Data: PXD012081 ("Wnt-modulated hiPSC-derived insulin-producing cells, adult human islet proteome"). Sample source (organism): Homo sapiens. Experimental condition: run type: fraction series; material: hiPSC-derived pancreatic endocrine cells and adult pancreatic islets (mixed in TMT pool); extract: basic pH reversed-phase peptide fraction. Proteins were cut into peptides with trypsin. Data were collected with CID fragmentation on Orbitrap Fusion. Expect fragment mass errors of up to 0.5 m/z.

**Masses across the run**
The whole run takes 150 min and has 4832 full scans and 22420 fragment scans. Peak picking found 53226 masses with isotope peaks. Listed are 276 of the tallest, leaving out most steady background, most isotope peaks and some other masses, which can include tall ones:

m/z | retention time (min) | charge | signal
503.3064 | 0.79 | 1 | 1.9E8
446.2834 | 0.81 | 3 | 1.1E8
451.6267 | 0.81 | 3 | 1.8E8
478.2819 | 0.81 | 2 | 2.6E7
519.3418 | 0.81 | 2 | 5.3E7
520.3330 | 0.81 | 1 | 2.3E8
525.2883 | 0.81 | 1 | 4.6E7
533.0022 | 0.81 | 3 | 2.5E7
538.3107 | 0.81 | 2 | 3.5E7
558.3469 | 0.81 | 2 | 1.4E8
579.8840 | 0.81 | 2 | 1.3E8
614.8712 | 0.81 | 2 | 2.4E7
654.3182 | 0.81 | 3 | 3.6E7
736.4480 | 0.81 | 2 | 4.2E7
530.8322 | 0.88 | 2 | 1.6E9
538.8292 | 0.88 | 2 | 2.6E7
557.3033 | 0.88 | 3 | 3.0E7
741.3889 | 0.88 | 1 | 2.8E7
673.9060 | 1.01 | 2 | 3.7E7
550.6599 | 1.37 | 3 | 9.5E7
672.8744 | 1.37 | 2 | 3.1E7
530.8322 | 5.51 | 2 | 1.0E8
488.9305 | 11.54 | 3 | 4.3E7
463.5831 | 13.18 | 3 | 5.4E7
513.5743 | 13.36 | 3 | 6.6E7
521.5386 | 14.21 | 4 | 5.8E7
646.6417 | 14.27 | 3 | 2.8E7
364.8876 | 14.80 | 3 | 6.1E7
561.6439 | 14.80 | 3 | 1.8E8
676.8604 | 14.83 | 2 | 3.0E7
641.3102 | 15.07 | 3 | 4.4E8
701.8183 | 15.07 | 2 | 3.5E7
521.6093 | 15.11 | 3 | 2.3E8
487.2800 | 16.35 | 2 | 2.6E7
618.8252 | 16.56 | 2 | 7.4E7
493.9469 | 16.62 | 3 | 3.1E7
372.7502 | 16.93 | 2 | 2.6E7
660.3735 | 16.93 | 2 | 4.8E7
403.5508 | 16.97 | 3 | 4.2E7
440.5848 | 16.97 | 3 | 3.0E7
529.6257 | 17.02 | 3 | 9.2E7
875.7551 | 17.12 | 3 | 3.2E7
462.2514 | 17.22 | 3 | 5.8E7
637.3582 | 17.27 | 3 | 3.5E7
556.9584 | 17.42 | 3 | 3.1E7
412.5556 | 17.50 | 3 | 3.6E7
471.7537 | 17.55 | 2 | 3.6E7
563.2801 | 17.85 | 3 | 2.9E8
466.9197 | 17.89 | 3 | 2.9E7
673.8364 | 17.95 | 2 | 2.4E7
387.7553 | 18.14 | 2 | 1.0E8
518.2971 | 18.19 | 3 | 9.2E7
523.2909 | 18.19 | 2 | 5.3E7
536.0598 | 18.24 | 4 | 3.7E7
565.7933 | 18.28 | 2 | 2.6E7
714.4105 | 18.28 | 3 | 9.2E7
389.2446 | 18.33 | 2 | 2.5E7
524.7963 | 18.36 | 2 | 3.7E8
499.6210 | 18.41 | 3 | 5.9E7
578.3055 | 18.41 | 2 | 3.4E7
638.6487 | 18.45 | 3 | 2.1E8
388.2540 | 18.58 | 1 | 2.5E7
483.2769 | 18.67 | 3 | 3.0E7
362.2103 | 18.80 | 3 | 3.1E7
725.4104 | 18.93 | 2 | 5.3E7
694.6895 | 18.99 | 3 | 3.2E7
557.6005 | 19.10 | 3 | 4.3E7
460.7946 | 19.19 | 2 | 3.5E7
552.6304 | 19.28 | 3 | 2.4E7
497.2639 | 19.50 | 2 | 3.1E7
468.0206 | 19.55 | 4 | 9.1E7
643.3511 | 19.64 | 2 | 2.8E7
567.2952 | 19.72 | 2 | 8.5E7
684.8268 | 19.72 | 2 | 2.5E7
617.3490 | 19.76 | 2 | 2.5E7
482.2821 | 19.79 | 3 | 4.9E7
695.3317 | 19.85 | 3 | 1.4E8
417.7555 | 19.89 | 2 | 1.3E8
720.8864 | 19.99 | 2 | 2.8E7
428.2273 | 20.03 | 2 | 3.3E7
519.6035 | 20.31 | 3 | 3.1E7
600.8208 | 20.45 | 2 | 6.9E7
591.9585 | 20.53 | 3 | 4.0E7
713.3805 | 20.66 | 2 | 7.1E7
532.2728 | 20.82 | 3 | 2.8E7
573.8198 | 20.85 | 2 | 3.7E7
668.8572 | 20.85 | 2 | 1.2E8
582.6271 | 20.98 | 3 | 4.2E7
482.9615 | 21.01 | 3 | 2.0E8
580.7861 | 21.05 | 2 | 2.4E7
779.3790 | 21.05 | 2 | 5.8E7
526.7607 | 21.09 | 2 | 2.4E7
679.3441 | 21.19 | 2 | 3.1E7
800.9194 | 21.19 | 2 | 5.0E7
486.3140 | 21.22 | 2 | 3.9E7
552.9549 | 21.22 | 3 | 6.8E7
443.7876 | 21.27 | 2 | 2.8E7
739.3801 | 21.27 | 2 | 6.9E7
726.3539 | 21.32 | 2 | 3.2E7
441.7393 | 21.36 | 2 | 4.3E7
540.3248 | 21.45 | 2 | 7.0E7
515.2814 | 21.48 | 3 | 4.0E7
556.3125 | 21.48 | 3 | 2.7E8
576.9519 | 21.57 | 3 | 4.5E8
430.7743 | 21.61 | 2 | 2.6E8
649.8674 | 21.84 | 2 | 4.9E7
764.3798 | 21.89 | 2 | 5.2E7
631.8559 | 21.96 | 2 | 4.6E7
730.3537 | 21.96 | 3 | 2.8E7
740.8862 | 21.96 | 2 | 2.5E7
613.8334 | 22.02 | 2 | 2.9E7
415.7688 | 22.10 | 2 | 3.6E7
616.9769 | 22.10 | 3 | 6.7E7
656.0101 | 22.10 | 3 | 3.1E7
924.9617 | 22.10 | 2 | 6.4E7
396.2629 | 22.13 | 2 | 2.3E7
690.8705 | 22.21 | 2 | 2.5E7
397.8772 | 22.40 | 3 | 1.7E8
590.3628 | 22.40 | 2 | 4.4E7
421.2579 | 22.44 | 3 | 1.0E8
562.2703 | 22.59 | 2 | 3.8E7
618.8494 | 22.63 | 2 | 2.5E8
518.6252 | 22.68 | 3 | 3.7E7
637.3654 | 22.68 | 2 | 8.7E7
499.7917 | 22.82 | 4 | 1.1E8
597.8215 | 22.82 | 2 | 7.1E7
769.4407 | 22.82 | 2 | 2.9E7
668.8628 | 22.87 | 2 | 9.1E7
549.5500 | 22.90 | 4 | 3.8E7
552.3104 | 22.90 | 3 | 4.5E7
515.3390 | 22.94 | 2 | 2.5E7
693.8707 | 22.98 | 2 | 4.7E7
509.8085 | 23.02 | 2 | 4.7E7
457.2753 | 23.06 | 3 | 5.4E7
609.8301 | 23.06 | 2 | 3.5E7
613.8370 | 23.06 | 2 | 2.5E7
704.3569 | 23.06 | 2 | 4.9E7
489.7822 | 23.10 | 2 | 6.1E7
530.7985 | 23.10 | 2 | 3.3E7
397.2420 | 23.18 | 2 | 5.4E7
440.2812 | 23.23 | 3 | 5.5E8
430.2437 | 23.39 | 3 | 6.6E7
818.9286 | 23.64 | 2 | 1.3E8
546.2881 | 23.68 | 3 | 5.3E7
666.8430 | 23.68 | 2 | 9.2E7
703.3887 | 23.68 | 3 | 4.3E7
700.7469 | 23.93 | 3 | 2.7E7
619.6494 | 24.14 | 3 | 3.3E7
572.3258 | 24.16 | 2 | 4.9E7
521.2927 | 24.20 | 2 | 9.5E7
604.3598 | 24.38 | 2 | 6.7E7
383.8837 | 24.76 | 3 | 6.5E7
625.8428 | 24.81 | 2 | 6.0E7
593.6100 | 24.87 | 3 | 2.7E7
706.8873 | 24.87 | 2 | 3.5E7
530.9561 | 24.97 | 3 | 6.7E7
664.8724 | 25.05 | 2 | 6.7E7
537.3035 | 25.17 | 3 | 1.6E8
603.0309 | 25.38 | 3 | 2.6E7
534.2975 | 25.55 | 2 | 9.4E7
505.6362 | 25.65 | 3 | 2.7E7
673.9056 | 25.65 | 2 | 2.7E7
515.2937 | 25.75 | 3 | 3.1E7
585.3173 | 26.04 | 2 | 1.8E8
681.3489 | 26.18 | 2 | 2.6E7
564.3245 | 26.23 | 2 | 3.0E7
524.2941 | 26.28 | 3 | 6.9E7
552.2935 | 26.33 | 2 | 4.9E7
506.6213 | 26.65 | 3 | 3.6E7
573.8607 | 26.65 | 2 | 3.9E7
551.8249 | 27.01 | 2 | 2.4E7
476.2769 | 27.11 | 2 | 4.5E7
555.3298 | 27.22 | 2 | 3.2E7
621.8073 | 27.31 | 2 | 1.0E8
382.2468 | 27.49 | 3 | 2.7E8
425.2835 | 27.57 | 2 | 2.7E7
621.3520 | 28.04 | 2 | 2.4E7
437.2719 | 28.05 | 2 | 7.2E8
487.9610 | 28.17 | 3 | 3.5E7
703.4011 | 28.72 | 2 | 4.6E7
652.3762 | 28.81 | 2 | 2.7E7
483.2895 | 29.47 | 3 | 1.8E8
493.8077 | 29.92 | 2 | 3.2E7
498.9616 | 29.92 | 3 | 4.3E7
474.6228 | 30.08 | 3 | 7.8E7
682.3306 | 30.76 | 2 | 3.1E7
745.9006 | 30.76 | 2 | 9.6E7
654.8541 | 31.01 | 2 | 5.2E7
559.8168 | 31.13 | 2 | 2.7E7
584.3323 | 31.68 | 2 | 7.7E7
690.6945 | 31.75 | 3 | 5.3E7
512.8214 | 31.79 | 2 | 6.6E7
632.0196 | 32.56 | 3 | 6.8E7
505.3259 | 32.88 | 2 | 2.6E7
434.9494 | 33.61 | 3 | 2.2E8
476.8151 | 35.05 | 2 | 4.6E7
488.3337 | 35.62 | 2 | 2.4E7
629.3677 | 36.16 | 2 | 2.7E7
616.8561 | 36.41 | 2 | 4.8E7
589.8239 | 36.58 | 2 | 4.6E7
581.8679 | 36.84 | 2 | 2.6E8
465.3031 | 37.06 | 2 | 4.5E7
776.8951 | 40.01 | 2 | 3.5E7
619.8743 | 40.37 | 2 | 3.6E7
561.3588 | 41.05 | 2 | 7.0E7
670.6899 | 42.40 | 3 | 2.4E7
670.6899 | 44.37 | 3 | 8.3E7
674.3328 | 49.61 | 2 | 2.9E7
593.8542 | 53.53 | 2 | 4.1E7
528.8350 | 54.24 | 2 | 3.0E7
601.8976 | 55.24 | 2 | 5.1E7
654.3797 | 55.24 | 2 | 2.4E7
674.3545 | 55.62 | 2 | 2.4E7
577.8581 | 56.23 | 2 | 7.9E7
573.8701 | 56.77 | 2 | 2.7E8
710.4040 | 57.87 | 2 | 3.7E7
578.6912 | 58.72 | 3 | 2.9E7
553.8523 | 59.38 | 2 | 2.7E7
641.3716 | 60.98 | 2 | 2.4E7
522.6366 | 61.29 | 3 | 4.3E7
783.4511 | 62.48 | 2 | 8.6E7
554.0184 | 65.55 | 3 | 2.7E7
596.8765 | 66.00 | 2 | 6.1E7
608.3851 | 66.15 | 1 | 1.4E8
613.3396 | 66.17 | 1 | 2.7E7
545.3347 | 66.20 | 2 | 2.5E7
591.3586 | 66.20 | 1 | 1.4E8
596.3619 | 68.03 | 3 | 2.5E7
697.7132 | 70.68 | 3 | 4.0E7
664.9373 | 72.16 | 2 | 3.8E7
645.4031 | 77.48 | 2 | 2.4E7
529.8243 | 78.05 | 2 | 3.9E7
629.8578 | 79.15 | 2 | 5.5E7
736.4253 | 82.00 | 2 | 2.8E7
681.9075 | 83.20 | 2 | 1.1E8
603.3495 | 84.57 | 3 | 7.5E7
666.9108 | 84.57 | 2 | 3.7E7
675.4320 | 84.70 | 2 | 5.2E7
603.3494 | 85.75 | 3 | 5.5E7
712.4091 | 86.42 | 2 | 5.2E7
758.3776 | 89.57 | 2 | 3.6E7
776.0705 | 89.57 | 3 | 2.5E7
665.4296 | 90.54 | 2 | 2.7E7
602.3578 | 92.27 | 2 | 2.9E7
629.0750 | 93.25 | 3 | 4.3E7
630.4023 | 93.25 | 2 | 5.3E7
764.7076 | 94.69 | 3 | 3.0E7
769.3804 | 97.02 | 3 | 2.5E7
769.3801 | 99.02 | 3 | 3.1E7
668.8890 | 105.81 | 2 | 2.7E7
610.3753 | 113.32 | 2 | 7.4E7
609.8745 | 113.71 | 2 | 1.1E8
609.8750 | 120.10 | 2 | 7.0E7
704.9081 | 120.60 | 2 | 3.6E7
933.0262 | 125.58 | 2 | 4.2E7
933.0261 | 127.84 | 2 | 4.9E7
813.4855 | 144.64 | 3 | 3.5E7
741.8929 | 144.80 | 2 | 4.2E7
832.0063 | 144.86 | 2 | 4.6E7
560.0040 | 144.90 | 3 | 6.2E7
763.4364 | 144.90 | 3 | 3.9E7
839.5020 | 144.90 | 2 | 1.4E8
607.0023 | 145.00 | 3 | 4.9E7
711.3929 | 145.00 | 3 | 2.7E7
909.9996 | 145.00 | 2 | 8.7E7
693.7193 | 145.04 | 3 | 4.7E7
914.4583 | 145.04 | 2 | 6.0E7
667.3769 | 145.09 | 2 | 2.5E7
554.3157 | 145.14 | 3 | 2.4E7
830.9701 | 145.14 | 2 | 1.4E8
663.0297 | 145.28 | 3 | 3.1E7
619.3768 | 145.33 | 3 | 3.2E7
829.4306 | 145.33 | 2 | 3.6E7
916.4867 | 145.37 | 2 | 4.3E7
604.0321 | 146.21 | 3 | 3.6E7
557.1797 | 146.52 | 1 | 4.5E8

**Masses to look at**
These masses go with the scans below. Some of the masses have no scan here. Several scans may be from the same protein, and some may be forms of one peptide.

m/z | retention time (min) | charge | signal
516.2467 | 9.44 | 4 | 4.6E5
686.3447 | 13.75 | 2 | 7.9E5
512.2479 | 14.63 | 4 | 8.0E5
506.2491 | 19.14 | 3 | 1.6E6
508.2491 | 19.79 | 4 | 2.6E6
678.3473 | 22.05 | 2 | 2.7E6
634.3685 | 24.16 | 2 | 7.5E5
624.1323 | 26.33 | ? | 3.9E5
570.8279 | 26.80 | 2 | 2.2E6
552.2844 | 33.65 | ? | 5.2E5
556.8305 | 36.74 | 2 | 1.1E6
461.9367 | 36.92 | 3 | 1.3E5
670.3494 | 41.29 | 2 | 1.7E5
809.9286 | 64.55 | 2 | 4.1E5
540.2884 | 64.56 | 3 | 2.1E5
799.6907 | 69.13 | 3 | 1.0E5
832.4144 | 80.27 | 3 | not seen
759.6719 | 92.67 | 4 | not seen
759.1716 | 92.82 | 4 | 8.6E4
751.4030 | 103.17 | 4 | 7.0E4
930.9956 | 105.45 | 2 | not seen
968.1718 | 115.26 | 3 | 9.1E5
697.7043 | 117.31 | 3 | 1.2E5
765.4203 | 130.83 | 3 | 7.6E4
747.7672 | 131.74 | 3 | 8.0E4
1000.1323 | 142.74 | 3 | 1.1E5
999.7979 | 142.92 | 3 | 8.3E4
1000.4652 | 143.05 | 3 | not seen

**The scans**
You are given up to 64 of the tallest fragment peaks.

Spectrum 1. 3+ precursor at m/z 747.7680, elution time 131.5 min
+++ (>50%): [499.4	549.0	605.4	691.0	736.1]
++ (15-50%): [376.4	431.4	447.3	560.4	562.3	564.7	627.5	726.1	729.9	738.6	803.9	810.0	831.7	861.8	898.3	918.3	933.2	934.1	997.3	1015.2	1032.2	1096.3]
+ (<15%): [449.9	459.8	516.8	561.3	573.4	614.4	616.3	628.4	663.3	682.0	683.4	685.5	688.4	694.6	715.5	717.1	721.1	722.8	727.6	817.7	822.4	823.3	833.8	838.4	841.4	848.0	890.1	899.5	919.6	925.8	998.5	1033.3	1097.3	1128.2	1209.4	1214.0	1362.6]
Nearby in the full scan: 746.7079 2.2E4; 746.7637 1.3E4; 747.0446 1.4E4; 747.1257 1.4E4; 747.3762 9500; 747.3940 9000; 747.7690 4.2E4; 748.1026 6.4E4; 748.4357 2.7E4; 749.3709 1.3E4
Fragment assignments: y1 = 376.4; y2 = 447.3; y3 = 562.3; y4 = 663.3; y6^2 = 431.4; y7 = 918.3; y7^2 = 459.8; y8 = 1032.2; y8^2 = 516.8; y9^2 = 573.4; b5 = 726.1; b6 = 841.4; b7 = 898.3; b8 = 997.3; b8^2 = 499.4; b9 = 1096.3; b9^2 = 549.0; b10 = 1209.4; b10^2 = 605.4; b12^2 = 691.0; b17^2 = 933.2; b12-H2O = 1362.6; b12-H2O^2 = 682.0; b7+i = 899.5; y8+i = 1033.3; b9+i = 1097.3
Candidates:
#1 (+229.16)-NAVLVDGVVLNGPTTDAK(+229.16) - 99%
Source protein: Acidic amino acid decarboxylase GADL1 (GADL1, Q6ZQY3)

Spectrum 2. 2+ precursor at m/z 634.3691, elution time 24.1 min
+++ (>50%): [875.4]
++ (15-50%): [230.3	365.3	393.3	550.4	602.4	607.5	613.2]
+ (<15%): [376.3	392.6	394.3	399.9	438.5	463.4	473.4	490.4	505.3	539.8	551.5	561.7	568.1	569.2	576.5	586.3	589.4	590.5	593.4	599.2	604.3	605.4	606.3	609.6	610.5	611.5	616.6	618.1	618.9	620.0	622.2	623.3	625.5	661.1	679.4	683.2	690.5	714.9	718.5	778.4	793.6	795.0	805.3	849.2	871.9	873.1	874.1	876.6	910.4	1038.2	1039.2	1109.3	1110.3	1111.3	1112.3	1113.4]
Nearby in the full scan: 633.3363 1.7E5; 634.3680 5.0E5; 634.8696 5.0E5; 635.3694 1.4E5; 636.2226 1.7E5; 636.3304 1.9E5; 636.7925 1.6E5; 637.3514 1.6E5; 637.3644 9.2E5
Fragment assignments: y1 = 376.3; y2 = 463.4; y3 = 550.4; y4 = 679.4; y6 = 875.4; b1 = 393.3; b2 = 490.4; b3 = 589.4; b4 = 718.5; a1 = 365.3; a4 = 690.5; precursor-H2O^2 = 625.5; b1+i = 394.3; y3+i = 551.5; b3+i = 590.5
Candidates:
#1 (+229.16)-YPVESSK(+229.16) - 99%
Source protein: Proteasome adapter and scaffold protein ECM29 (ECPAS, Q5VYK3)

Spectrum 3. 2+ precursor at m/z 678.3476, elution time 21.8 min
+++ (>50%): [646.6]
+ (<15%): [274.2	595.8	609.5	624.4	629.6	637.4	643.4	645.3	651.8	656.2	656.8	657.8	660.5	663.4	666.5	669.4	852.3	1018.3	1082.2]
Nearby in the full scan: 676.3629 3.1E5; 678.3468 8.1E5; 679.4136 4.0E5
Fragment assignments: y2 = 274.2; b6 = 852.3; b8 = 1082.2; precursor-H2O^2 = 669.4
Candidates:
#1 (+229.16)-GM(+15.99)MSTVTEVR - 45%
#2 (+229.16)-GMM(+15.99)STVTEVR - 45%
Same sequence; the site is what is uncertain.
Source protein: Proteasome adapter and scaffold protein ECM29 (ECPAS, Q5VYK3)

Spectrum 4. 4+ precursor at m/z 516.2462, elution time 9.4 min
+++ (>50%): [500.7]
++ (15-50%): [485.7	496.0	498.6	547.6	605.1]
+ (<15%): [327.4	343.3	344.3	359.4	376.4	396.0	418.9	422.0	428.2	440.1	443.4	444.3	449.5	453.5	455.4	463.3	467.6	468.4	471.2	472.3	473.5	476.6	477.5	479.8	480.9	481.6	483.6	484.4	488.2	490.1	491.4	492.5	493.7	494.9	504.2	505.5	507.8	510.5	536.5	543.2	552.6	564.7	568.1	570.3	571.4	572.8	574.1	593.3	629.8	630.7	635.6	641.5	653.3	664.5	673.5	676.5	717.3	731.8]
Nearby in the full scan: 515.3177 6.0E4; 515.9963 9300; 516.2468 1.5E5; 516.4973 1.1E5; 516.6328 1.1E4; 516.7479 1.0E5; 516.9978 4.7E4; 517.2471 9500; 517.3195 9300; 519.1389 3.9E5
Fragment assignments: y3 = 343.3; y6 = 570.3; y7 = 717.3; y9^2 = 485.7; b2 = 443.4; b3 = 500.7; b8^2 = 547.6; b9^2 = 605.1; b10^2 = 673.5; b10^3 = 449.5; b11^3 = 498.6; y6+i = 571.4
Candidates:
#1 (+229.16)-RGGTM(+15.99)ETDDHM(+15.99)GGIPAR - 90%
Source protein: Phosphatidylinositol 4-phosphate 5-kinase type-1 alpha (PIP5K1A, Q99755) (or a close relative)

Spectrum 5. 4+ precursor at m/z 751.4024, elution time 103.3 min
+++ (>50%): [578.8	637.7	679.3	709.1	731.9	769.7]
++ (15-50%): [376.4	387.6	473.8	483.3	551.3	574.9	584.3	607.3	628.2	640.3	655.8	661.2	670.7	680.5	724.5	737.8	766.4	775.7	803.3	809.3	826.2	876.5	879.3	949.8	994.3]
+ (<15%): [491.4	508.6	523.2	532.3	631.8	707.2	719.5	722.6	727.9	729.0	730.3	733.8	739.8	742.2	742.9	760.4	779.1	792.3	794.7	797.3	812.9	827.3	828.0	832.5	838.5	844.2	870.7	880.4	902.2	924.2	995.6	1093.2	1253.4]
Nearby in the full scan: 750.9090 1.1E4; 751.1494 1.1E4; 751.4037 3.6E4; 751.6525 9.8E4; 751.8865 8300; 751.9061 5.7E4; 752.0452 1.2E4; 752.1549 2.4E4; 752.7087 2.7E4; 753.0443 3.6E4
Fragment assignments: y1 = 376.4; y2 = 491.4; y4 = 679.3; y5 = 792.3; y6 = 879.3; y12^2 = 779.1; b4 = 870.7; b9^2 = 655.8; b11^2 = 797.3; b11^3 = 532.3; b12^2 = 826.2; b12^3 = 551.3; b14^3 = 637.7; b15^3 = 670.7; b16^3 = 709.1; b17^3 = 737.8; b18^3 = 775.7; b19^3 = 809.3; b13^3 or y14^3 = 584.3; y13-H2O^2 or b20^3 = 838.5; y4+i = 680.5; y6+i = 880.4
Candidates:
#1 (+229.16)-K(+229.16)GEPGVEPGHFGVC(+57.02)VDSLTSDK(+229.16) - 99%
Source protein: Unconventional myosin-IXb (MYO9B, Q13459)

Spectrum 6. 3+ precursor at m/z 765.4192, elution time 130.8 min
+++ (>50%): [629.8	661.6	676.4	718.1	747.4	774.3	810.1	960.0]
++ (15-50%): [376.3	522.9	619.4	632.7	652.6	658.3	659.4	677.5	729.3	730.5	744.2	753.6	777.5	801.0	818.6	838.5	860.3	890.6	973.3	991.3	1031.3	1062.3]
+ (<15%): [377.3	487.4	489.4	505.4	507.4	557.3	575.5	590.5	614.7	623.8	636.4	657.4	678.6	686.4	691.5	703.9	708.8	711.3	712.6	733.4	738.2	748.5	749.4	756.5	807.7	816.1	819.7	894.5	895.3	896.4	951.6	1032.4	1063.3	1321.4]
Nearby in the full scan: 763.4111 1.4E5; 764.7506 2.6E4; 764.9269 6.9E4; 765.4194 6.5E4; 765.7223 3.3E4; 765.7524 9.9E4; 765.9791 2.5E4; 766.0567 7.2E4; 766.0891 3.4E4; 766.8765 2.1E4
Fragment assignments: y1 = 376.3; y2 = 505.4; y3 = 619.4; y4 = 676.4; y5 = 747.4; y6 = 860.3; y7 = 973.3; b7 = 777.5; b8 = 890.6; b11^2 = 575.5; b12^2 = 632.7; b13^2 = 661.6; b14^2 = 718.1; b15^2 = 774.3; b16^2 = 810.1; b17^2 = 838.5; b19^2 = 960.0; y4-H2O = 658.3; y4-NH3 = 659.4; y5-NH3 = 730.5; b10-H2O^2 = 522.9; b12-H2O^2 = 623.8; a7 = 749.4; y7^2 or y2-H2O = 487.4; y11^2 or b13-H2O^2 = 652.6; y1+i = 377.3; y4+i = 677.5; y5+i = 748.5
Candidates:
#1 (+229.16)-GGGYGGVLTASDGLLAGNEK(+229.16) - 99%
Source protein: Keratin, type I cytoskeletal 19 (KRT19, P08727) (or a close relative)

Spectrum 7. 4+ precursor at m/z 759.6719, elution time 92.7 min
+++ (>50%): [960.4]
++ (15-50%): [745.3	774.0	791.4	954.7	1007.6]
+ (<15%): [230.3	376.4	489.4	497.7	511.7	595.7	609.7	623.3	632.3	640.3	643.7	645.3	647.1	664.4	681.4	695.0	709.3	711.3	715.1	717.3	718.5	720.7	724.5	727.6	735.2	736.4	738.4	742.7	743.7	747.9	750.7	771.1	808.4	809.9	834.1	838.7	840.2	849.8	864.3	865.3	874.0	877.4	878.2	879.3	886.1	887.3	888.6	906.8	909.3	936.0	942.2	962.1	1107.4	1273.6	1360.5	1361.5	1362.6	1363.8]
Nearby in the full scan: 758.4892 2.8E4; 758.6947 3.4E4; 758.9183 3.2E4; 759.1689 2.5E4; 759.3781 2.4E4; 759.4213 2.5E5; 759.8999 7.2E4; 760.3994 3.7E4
Fragment assignments: y2 = 489.4; y9^2 = 632.3; y11^2 = 745.3; y12^2 = 809.9; y13^2 = 874.0; y14^2 = 909.3; y16^2 = 1007.6; y17^3 = 791.4; b4 = 664.4; b5^2 = 511.7; b8^2 = 645.3; b9^2 = 709.3; b15^3 = 724.5; b19^2 = 1273.6; b19^3 = 849.8
Candidates:
#1 (+229.16)-SSMEK(+229.16)PVAQEPERIEFGGN(+0.98)IK(+229.16) at M+1 - 65%
#2 (+229.16)-SSMEK(+229.16)PVAQ(+0.98)EPERIEFGGNIK(+229.16) at M+1 - 25%
Source protein: Remodeling and spacing factor 1 (RSF1, Q96T23)

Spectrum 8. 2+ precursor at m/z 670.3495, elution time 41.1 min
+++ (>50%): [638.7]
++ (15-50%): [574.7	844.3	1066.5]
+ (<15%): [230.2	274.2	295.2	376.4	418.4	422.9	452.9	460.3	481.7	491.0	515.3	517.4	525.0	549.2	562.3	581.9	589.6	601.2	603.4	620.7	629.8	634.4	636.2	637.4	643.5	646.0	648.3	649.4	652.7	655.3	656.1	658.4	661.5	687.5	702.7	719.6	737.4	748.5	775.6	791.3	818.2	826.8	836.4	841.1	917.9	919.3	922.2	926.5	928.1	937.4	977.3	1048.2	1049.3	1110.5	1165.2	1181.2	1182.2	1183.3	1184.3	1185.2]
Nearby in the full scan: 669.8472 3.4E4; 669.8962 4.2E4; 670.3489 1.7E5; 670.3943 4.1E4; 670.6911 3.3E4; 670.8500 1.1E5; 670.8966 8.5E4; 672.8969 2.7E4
Fragment assignments: y2 = 274.2; y5 = 603.4; b2 = 418.4; b3 = 549.2; b5 = 737.4; b6 = 836.4; b7 = 937.4; b8 = 1066.5; y6-NH3 = 687.5; precursor-H2O^2 = 661.5
Candidates:
#1 (+229.16)-GMMSTVTEVR - 99%
Source protein: Proteasome adapter and scaffold protein ECM29 (ECPAS, Q5VYK3)

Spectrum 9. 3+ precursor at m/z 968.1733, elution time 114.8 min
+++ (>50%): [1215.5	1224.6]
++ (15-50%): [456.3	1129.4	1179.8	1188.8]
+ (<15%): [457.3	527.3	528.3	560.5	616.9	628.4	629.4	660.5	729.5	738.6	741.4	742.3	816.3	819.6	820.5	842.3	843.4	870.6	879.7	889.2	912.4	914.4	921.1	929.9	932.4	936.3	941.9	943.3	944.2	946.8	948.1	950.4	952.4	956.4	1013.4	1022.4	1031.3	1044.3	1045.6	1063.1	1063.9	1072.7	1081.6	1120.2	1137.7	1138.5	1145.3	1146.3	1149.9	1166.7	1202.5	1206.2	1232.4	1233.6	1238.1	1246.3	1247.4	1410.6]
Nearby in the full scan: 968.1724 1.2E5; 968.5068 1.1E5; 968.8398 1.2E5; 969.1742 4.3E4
Fragment assignments: y4 = 456.3; y5 = 527.3; y6 = 628.4; y7 = 741.4; b8^2 = 560.5; b9^2 = 616.9; b14^2 = 879.7; b15^2 = 929.9; b17^2 = 1031.3; b18^2 = 1081.6; b19^2 = 1138.5; b20^2 = 1188.8; b21^2 = 1224.6; b18-H2O^2 = 1072.7; b20-H2O^2 = 1179.8; b19-H2O^2 or b19-NH3^2 = 1129.4; y4+i = 457.3; y5+i = 528.3; y6+i = 629.4; y7+i = 742.3
Candidates:
#1 (+229.16)-PAHLLQDDISSSYTTTTTITAPPSR - 99%
Source protein: Stearoyl-CoA desaturase (SCD, O00767)

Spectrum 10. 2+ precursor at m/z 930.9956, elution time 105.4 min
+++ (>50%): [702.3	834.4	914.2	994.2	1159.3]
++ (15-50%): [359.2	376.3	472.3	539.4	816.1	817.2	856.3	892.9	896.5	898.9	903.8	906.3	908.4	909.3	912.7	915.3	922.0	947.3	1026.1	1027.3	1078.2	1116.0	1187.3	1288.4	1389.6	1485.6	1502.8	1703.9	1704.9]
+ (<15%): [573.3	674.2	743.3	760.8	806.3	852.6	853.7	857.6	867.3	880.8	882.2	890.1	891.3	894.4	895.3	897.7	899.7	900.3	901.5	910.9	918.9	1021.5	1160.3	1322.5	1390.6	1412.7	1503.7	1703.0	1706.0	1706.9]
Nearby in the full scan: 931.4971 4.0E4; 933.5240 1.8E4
Fragment assignments: y1 = 376.3; y2 = 539.4; y3 = 702.3; y4 = 817.2; y5 = 914.2; y6 = 1027.3; y7 = 1187.3; y8 = 1288.4; y9 = 1389.6; y10 = 1502.8; b2 = 472.3; b3 = 573.3; b4 = 674.2; b5 = 834.4; b6 = 947.3; b8 = 1159.3; b9 = 1322.5; b10 = 1485.6; b5-H2O = 816.1; b1 or y1-NH3 = 359.2; precursor-H2O^2 = 922.0; y5+i = 915.3; b8+i = 1160.3; y9+i = 1390.6; y10+i = 1503.7
Candidates:
#1 (+229.16)-EITTC(+57.02)LPDYYK(+229.16) - 99%
Source protein: Leucine--tRNA ligase, mitochondrial (LARS2, Q15031)

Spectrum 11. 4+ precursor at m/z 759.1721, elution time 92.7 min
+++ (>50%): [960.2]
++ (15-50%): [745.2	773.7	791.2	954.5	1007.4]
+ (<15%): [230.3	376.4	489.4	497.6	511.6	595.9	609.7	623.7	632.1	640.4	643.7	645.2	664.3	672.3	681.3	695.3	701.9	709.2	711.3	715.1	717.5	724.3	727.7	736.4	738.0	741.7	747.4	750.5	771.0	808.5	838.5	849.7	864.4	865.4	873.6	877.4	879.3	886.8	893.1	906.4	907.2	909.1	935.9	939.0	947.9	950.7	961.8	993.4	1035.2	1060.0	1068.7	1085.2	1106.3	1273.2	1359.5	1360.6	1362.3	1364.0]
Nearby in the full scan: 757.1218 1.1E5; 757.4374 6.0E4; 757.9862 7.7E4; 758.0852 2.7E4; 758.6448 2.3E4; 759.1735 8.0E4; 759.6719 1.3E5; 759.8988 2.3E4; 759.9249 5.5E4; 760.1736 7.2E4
Fragment assignments: y2 = 489.4; y5 = 717.5; y6 = 864.4; y9^2 = 632.1; y11^2 = 745.2; y13^2 = 873.6; y14^2 = 909.1; y16^2 = 1007.4; y17^3 = 791.2; y20^2 = 1359.5; b4 = 664.3; b5^2 = 511.6; b7^2 = 609.7; b8^2 = 645.2; b9^2 = 709.2; b10^2 = 773.7; b12^2 = 886.8; b15^3 = 724.3; b19^2 = 1273.2; y6+i = 865.4
Candidates:
#1 (+229.16)-SSMEK(+229.16)PVAQEPERIEFGGNIK(+229.16) - 99%
Source protein: Remodeling and spacing factor 1 (RSF1, Q96T23)

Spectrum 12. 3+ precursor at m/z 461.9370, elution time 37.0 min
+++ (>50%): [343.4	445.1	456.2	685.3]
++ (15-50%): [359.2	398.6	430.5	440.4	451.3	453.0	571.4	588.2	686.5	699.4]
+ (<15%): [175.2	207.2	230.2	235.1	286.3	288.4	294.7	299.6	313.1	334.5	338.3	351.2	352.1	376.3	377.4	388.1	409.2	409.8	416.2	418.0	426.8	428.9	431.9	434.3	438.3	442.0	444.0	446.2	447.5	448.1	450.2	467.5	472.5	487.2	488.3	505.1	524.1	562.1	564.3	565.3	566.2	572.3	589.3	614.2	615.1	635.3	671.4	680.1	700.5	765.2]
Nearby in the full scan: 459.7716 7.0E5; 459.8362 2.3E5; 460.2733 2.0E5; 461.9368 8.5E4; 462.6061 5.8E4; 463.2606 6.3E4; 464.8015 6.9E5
Fragment assignments: y1 = 175.2; y2 = 338.3; y3 = 451.3; y4 = 588.2; y4^2 = 294.7; y5 = 685.3; y5^2 = 343.4; b1 = 359.2; b3 = 571.4; b4 = 699.4; b7^2 = 524.1; y3-NH3 = 434.3; precursor-H2O^3 = 456.2; b3+i = 572.3; y4+i = 589.3; b4+i = 700.5
Candidates:
#1 (+229.16)-EVLQPHLYR - 99%
Source protein: Anoctamin-8 (ANO8, Q9HCE9)

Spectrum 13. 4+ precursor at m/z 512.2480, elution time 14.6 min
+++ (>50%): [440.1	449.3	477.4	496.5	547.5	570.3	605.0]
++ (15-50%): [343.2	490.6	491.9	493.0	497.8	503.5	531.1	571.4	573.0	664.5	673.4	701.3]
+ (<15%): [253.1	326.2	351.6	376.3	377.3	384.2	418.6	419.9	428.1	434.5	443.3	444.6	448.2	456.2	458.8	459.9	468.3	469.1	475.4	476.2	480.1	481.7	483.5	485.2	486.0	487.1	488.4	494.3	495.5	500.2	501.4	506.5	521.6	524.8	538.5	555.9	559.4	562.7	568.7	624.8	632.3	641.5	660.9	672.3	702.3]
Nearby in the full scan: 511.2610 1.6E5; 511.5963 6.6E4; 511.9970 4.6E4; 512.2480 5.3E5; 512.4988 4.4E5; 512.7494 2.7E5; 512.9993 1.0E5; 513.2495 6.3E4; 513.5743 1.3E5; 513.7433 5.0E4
Relative to scan 4, this peptide measures about 15.99 Da lighter. Shared peaks include that scan's b2, b8^2, b9^2, b10^2, b10^3, y3 and y6. Moved by the same mass, divided by the ion's charge: that scan's y7 to 701.3, y9^2 to 477.4.
Fragment assignments: y3 = 343.2; y4 = 456.2; y6 = 570.3; y7 = 701.3; y8^2 = 419.9; y9^2 = 477.4; b2 = 443.3; b8^2 = 547.5; b9^2 = 605.0; b10^2 = 673.4; b10^3 = 449.3; b10-H2O^2 = 664.5; y6+i = 571.4; y7+i = 702.3
Candidates:
#1 (+229.16)-RGGTM(+15.99)ETDDHMGGIPAR - 99%
Source protein: Phosphatidylinositol 4-phosphate 5-kinase type-1 alpha (PIP5K1A, Q99755) (or a close relative)

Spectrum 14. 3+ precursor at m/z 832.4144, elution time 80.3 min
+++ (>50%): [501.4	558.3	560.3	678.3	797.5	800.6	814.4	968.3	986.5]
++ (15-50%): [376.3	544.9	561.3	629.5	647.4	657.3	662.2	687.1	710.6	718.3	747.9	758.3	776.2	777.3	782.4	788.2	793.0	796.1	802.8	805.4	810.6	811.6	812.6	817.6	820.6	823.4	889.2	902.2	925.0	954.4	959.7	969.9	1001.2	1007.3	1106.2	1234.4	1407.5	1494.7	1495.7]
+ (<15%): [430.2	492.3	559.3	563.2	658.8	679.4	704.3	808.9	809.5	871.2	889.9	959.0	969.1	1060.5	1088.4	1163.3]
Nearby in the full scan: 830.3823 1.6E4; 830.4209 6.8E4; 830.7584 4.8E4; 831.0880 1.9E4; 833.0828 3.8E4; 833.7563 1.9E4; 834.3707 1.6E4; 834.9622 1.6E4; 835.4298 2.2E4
Fragment assignments: y1 = 376.3; y3 = 560.3; y4 = 647.4; y5 = 776.2; y7 = 1001.2; y7^2 = 501.4; y8 = 1088.4; y8^2 = 544.9; y12^2 = 797.5; y14^2 = 889.2; y15^2 = 969.9; b4 = 558.3; b5 = 718.3; b11 = 1407.5; b11^2 = 704.3; b12 = 1494.7; b12^2 = 747.9; b15^2 = 925.0; b16^2 = 968.3; b18^2 = 1060.5; y5-H2O = 758.3; b4+i = 559.3; y3+i = 561.3; y5+i = 777.3; b12+i = 1495.7
Candidates:
#1 (+229.16)-GSLAC(+57.02)PSPTC(+57.02)FSPQESPSK(+229.16) - 99%
Source protein: G protein-regulated inducer of neurite outgrowth 1 (GPRIN1, Q7Z2K8)

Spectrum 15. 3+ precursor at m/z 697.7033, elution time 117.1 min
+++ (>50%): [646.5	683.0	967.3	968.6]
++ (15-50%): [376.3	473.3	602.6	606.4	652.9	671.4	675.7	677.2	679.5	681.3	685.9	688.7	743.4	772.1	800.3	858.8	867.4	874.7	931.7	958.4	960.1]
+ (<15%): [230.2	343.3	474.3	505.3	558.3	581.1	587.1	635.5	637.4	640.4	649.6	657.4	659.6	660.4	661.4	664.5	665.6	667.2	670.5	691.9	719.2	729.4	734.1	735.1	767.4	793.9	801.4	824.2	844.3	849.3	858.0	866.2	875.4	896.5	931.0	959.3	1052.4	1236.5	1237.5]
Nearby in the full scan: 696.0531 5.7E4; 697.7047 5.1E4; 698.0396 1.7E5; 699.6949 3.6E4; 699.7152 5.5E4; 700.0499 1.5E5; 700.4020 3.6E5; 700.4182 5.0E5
Fragment assignments: y1 = 376.3; y2 = 505.3; y3 = 606.4; y6 = 958.4; y9^2 = 646.5; y11^2 = 767.4; y13^2 = 875.4; b1 = 343.3; b3 = 558.3; b4 = 671.4; b11^2 = 743.4; b12^2 = 793.9; y9-H2O^2 = 637.4; b13-H2O^2 = 849.3; precursor-H2O^3 = 691.9; y6+i = 959.3
Candidates:
#1 (+229.16)-LTNLEGIYNSETEK(+229.16) and a sodium ion in place of a proton (+21.982 Da), position not fixed by the fragments - 90%
Source protein: Unconventional myosin-Va (MYO5A, Q9Y4I1)

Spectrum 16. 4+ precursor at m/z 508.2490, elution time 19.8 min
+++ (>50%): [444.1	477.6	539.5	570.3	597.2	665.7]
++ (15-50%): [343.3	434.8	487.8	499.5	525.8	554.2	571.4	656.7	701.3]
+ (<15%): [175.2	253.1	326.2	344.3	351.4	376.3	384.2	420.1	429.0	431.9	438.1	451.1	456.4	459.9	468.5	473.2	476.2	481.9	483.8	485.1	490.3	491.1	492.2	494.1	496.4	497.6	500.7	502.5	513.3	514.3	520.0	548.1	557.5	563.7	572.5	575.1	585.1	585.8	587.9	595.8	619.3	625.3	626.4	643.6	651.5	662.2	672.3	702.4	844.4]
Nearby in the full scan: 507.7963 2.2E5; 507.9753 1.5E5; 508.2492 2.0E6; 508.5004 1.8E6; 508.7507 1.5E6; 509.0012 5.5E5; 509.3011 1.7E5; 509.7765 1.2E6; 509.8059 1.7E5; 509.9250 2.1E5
Relative to scan 13, this peptide measures about 16.00 Da lighter. Shared peaks include scan 13's y3, y4, y6, y7 and y8^2. Shifted by that mass, divided by the ion's charge: scan 13's b8^2 to 539.5, b9^2 to 597.2, b10^2 to 665.7, b10^3 to 444.1.
Fragment assignments: y1 = 175.2; y3 = 343.3; y4 = 456.4; y5 = 513.3; y6 = 570.3; y7 = 701.3; y8^2 = 420.1; b7^2 = 481.9; b8^2 = 539.5; b9^2 = 597.2; b10^2 = 665.7; b10^3 = 444.1; b11^3 = 487.8; b14^3 = 563.7; y3-NH3 = 326.2; y9^2 or y13^3 = 477.6; b13^3 or y10-H2O^2 = 525.8; b10-H2O^2 or b10-NH3^2 = 656.7; y6+i = 571.4; y7+i = 702.4
Candidates:
#1 (+229.16)-RGGTMETDDHMGGIPAR - 99%
Source protein: Phosphatidylinositol 4-phosphate 5-kinase type-1 alpha (PIP5K1A, Q99755) (or a close relative)

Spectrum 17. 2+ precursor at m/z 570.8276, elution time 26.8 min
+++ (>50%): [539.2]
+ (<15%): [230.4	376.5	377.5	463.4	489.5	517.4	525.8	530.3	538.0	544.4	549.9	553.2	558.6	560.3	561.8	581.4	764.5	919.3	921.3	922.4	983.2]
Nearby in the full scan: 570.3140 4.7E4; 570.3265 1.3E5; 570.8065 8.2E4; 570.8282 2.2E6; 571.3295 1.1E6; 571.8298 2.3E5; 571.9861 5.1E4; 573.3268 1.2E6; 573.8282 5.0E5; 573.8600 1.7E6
Fragment assignments: no ion series assigned
Candidates: no peptide assigned

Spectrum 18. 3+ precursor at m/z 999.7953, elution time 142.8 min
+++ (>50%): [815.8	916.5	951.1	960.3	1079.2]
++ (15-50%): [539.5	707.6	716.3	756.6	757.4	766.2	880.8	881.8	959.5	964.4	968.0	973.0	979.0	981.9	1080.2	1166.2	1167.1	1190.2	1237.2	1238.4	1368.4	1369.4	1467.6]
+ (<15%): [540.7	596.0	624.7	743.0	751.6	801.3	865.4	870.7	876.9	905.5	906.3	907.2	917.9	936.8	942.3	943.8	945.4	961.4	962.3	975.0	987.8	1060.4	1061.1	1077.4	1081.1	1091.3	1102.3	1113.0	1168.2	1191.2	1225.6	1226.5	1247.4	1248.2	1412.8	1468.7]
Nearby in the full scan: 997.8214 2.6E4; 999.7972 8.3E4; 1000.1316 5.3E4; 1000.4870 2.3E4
Fragment assignments: y10 = 1079.2; y11 = 1166.2; y12 = 1237.2; b8 = 1190.2; b9 = 1247.4; b9^2 = 624.7; b11^2 = 716.3; b13^2 = 815.8; b14^2 = 880.8; b15^2 = 916.5; b16^2 = 960.3; b19^2 = 1102.3; y10-H2O = 1061.1; y13 or b24^2 = 1368.4; y10+i = 1080.2; y11+i = 1167.1; b8+i = 1191.2; y12+i = 1238.4; b9+i = 1248.2
Candidates:
#1 (+229.16)-SMDHFDDIGPSVVMASPGMM(+15.99)QSGLSR - 60%
#2 (+229.16)-SMDHFDDIGPSVVMASPGM(+15.99)MQSGLSR - 30%
Same sequence; the site is what is uncertain.
Source protein: Cleavage and polyadenylation specificity factor subunit 3 (CPSF3, Q9UKF6)

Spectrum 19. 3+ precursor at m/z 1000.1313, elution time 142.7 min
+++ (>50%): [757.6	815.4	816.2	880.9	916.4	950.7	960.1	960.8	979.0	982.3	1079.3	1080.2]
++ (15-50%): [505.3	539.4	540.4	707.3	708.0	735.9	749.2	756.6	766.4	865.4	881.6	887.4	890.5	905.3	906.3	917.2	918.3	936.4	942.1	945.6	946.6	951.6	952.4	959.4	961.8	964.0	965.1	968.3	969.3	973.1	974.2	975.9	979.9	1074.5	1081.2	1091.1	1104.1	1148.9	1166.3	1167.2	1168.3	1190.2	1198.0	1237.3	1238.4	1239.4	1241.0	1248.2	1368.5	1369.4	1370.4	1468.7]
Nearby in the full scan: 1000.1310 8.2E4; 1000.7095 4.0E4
Fragment assignments: y9 = 982.3; y10 = 1079.3; y11 = 1166.3; y12 = 1237.3; y19^2 = 960.8; b7^2 = 539.4; b8 = 1190.2; b13^2 = 815.4; b14^2 = 880.9; b15^2 = 916.4; b16^2 = 960.1; y13 or b24^2 = 1368.5; y10+i = 1080.2
Candidates:
#1 (+229.16)-SMDHFDDIGPSVVMASPGMM(+15.99)QSGLSR at M+1 - 35%
#2 (+229.16)-SMDHFDDIGPSVVMASP(+15.99)GMMQSGLSR at M+1 - 35%
#3 (+229.16)-SMDHFDDIGPSVVMASPGM(+15.99)MQSGLSR at M+1 - 20%
Same sequence; the site is what is uncertain.
Source protein: Cleavage and polyadenylation specificity factor subunit 3 (CPSF3, Q9UKF6)

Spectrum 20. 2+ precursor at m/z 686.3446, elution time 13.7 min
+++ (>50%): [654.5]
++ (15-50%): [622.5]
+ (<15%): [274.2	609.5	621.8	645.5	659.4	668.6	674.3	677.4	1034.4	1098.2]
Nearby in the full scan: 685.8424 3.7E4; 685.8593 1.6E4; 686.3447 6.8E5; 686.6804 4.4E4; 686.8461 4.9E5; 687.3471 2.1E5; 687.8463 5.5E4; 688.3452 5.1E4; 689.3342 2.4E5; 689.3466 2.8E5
Fragment assignments: y2 = 274.2; b8 = 1098.2
Candidates:
#1 (+229.16)-GM(+15.99)M(+15.99)STVTEVR - 60%
#2 something else - 40%
Source protein: Proteasome adapter and scaffold protein ECM29 (ECPAS, Q5VYK3), if the peptide is right

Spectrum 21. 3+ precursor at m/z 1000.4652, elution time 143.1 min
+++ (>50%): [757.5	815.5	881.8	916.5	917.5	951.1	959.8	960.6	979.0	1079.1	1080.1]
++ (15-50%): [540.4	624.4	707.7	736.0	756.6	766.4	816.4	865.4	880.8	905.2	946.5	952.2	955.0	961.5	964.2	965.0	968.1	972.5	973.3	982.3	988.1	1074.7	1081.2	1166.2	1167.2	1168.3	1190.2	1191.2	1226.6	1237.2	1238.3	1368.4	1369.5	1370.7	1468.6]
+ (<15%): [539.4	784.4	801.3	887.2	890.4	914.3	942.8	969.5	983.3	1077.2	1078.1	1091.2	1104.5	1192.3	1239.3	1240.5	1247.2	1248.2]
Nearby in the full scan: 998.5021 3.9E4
Fragment assignments: y10^2 = 540.4; b7^2 = 539.4; b9^2 = 624.4; b13^2 = 815.5; b14^2 = 880.8; b15^2 = 916.5; b16^2 = 959.8; b21^2 = 1240.5; b16-H2O^2 = 951.1; y13 or b24^2 = 1368.4
Candidates:
#1 (+229.16)-SMDHFDDIGPSVVMASP(+15.99)GMMQSGLSR at M+2 - 25%
#2 (+229.16)-SMDHFDDIGPSVVMASPGMM(+15.99)QSGLSR at M+2 - 25%
#3 (+229.16)-SMDHFDDIGPSVVMASPGM(+15.99)MQ(+0.98)SGLSR at M+1 - 20%
#4 (+229.16)-SMDHFDDIGPSVVMASPGM(+15.99)MQSGLSR at M+2 - 15%
#5 something else - 15%
Source protein: Cleavage and polyadenylation specificity factor subunit 3 (CPSF3, Q9UKF6)

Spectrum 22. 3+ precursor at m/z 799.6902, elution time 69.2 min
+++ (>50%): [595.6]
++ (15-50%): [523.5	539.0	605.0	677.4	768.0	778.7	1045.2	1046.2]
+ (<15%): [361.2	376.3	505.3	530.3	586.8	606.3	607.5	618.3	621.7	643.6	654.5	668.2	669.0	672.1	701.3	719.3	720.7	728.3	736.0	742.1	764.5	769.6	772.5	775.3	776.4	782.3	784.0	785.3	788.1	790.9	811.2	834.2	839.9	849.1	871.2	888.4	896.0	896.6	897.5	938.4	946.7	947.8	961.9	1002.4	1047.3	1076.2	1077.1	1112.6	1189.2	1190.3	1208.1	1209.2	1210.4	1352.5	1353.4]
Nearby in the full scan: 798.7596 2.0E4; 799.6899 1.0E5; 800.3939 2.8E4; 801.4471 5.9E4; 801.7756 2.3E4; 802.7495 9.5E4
Fragment assignments: no ion series assigned
Candidates: no confident match

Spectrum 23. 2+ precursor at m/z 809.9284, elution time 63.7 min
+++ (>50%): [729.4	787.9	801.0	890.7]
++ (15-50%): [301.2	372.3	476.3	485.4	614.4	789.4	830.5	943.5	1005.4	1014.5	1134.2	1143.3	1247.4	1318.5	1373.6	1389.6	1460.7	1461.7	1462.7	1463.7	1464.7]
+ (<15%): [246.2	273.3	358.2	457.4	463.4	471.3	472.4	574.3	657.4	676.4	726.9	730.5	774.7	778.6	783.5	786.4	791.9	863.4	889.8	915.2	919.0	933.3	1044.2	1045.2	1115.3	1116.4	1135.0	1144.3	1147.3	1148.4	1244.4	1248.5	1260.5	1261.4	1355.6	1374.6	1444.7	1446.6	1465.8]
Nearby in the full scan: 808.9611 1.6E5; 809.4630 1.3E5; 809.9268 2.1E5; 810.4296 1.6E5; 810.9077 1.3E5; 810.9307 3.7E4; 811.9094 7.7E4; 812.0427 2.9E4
Fragment assignments: y2 = 246.2; y4 = 476.3; y6 = 676.4; y7 = 789.4; y8 = 890.7; y9 = 1005.4; y11 = 1247.4; y12 = 1318.5; b1 = 301.2; b2 = 372.3; b3 = 485.4; b4 = 614.4; b5 = 729.4; b6 = 830.5; b7 = 943.5; b8 = 1014.5; b10 = 1244.4; b11 = 1373.6; b12 = 1444.7; y3-NH3 = 358.2; y10-H2O = 1116.4; b11-H2O = 1355.6; a1 = 273.3; a3 = 457.4; precursor-H2O^2 = 801.0; b5+i = 730.5; y11+i = 1248.5; b11+i = 1374.6
Candidates:
#1 (+229.16)-AALEDTLAETEAR - 99%
Source protein: Keratin, type I cytoskeletal 19 (KRT19, P08727) (or a close relative)

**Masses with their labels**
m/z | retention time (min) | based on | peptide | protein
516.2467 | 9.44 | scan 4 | (+229.16)-RGGTM(+15.99)ETDDHM(+15.99)GGIPAR | PIP5K1A (or a close relative)
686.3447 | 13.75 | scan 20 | (+229.16)-GM(+15.99)M(+15.99)STVTEVR (uncertain) | ECPAS, if the peptide is right
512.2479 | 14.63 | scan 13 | (+229.16)-RGGTM(+15.99)ETDDHMGGIPAR | PIP5K1A (or a close relative)
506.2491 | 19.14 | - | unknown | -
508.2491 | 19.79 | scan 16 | (+229.16)-RGGTMETDDHMGGIPAR | PIP5K1A (or a close relative)
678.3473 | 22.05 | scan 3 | (+229.16)-GM(+15.99)MSTVTEVR (site uncertain) | ECPAS
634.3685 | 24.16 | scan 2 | (+229.16)-YPVESSK(+229.16) | ECPAS
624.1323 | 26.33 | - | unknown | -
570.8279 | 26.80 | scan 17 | unknown | -
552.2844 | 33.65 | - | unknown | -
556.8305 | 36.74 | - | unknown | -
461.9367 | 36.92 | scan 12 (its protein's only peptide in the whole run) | (+229.16)-EVLQPHLYR | ANO8 (rests on one peptide)
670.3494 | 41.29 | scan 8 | (+229.16)-GMMSTVTEVR | ECPAS
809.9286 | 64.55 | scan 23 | (+229.16)-AALEDTLAETEAR | KRT19 (or a close relative)
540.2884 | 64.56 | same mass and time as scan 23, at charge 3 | (+229.16)-AALEDTLAETEAR | KRT19 (or a close relative)
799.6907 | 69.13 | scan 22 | unknown | -
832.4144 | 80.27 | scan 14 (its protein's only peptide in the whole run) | (+229.16)-GSLAC(+57.02)PSPTC(+57.02)FSPQESPSK(+229.16) | GPRIN1 (rests on one peptide)
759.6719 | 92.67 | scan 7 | (+229.16)-SSMEK(+229.16)PVAQEPERIEFGGN(+0.98)IK(+229.16) at M+1 (uncertain) | RSF1
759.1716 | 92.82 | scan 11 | (+229.16)-SSMEK(+229.16)PVAQEPERIEFGGNIK(+229.16) | RSF1
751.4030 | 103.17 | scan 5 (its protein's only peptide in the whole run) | (+229.16)-K(+229.16)GEPGVEPGHFGVC(+57.02)VDSLTSDK(+229.16) | MYO9B (rests on one peptide)
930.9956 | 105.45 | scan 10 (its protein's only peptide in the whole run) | (+229.16)-EITTC(+57.02)LPDYYK(+229.16) | LARS2 (rests on one peptide)
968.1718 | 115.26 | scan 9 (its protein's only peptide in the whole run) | (+229.16)-PAHLLQDDISSSYTTTTTITAPPSR | SCD (rests on one peptide)
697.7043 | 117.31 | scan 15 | (+229.16)-LTNLEGIYNSETEK(+229.16), carrying a sodium ion in place of a proton (+21.982 Da) at an undetermined site | MYO5A
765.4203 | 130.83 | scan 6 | (+229.16)-GGGYGGVLTASDGLLAGNEK(+229.16) | KRT19 (or a close relative)
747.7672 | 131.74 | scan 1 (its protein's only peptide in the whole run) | (+229.16)-NAVLVDGVVLNGPTTDAK(+229.16) | GADL1 (rests on one peptide)
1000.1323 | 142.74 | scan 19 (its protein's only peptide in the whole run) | (+229.16)-SMDHFDDIGPSVVMASPGMM(+15.99)QSGLSR at M+1 (site uncertain) | CPSF3 (rests on one peptide)
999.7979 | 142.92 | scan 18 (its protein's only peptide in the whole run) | (+229.16)-SMDHFDDIGPSVVMASPGMM(+15.99)QSGLSR (site uncertain) | CPSF3 (rests on one peptide)
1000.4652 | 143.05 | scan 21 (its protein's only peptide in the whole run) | (+229.16)-SMDHFDDIGPSVVMASP(+15.99)GMMQSGLSR at M+2 (modification uncertain) | CPSF3 (rests on one peptide)

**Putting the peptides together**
- Scans 2, 3 and 8: 2 peptides of Proteasome adapter and scaffold protein ECM29 (ECPAS, Q5VYK3). These scans cover residues 150-156 and 1262-1271 of its 1845 residues. Scan 20 may belong here too.
- Scans 6 and 23: 2 peptides of Keratin, type I cytoskeletal 19 (KRT19, P08727). These scans cover residues 62-81 and 318-330 of its 400 residues.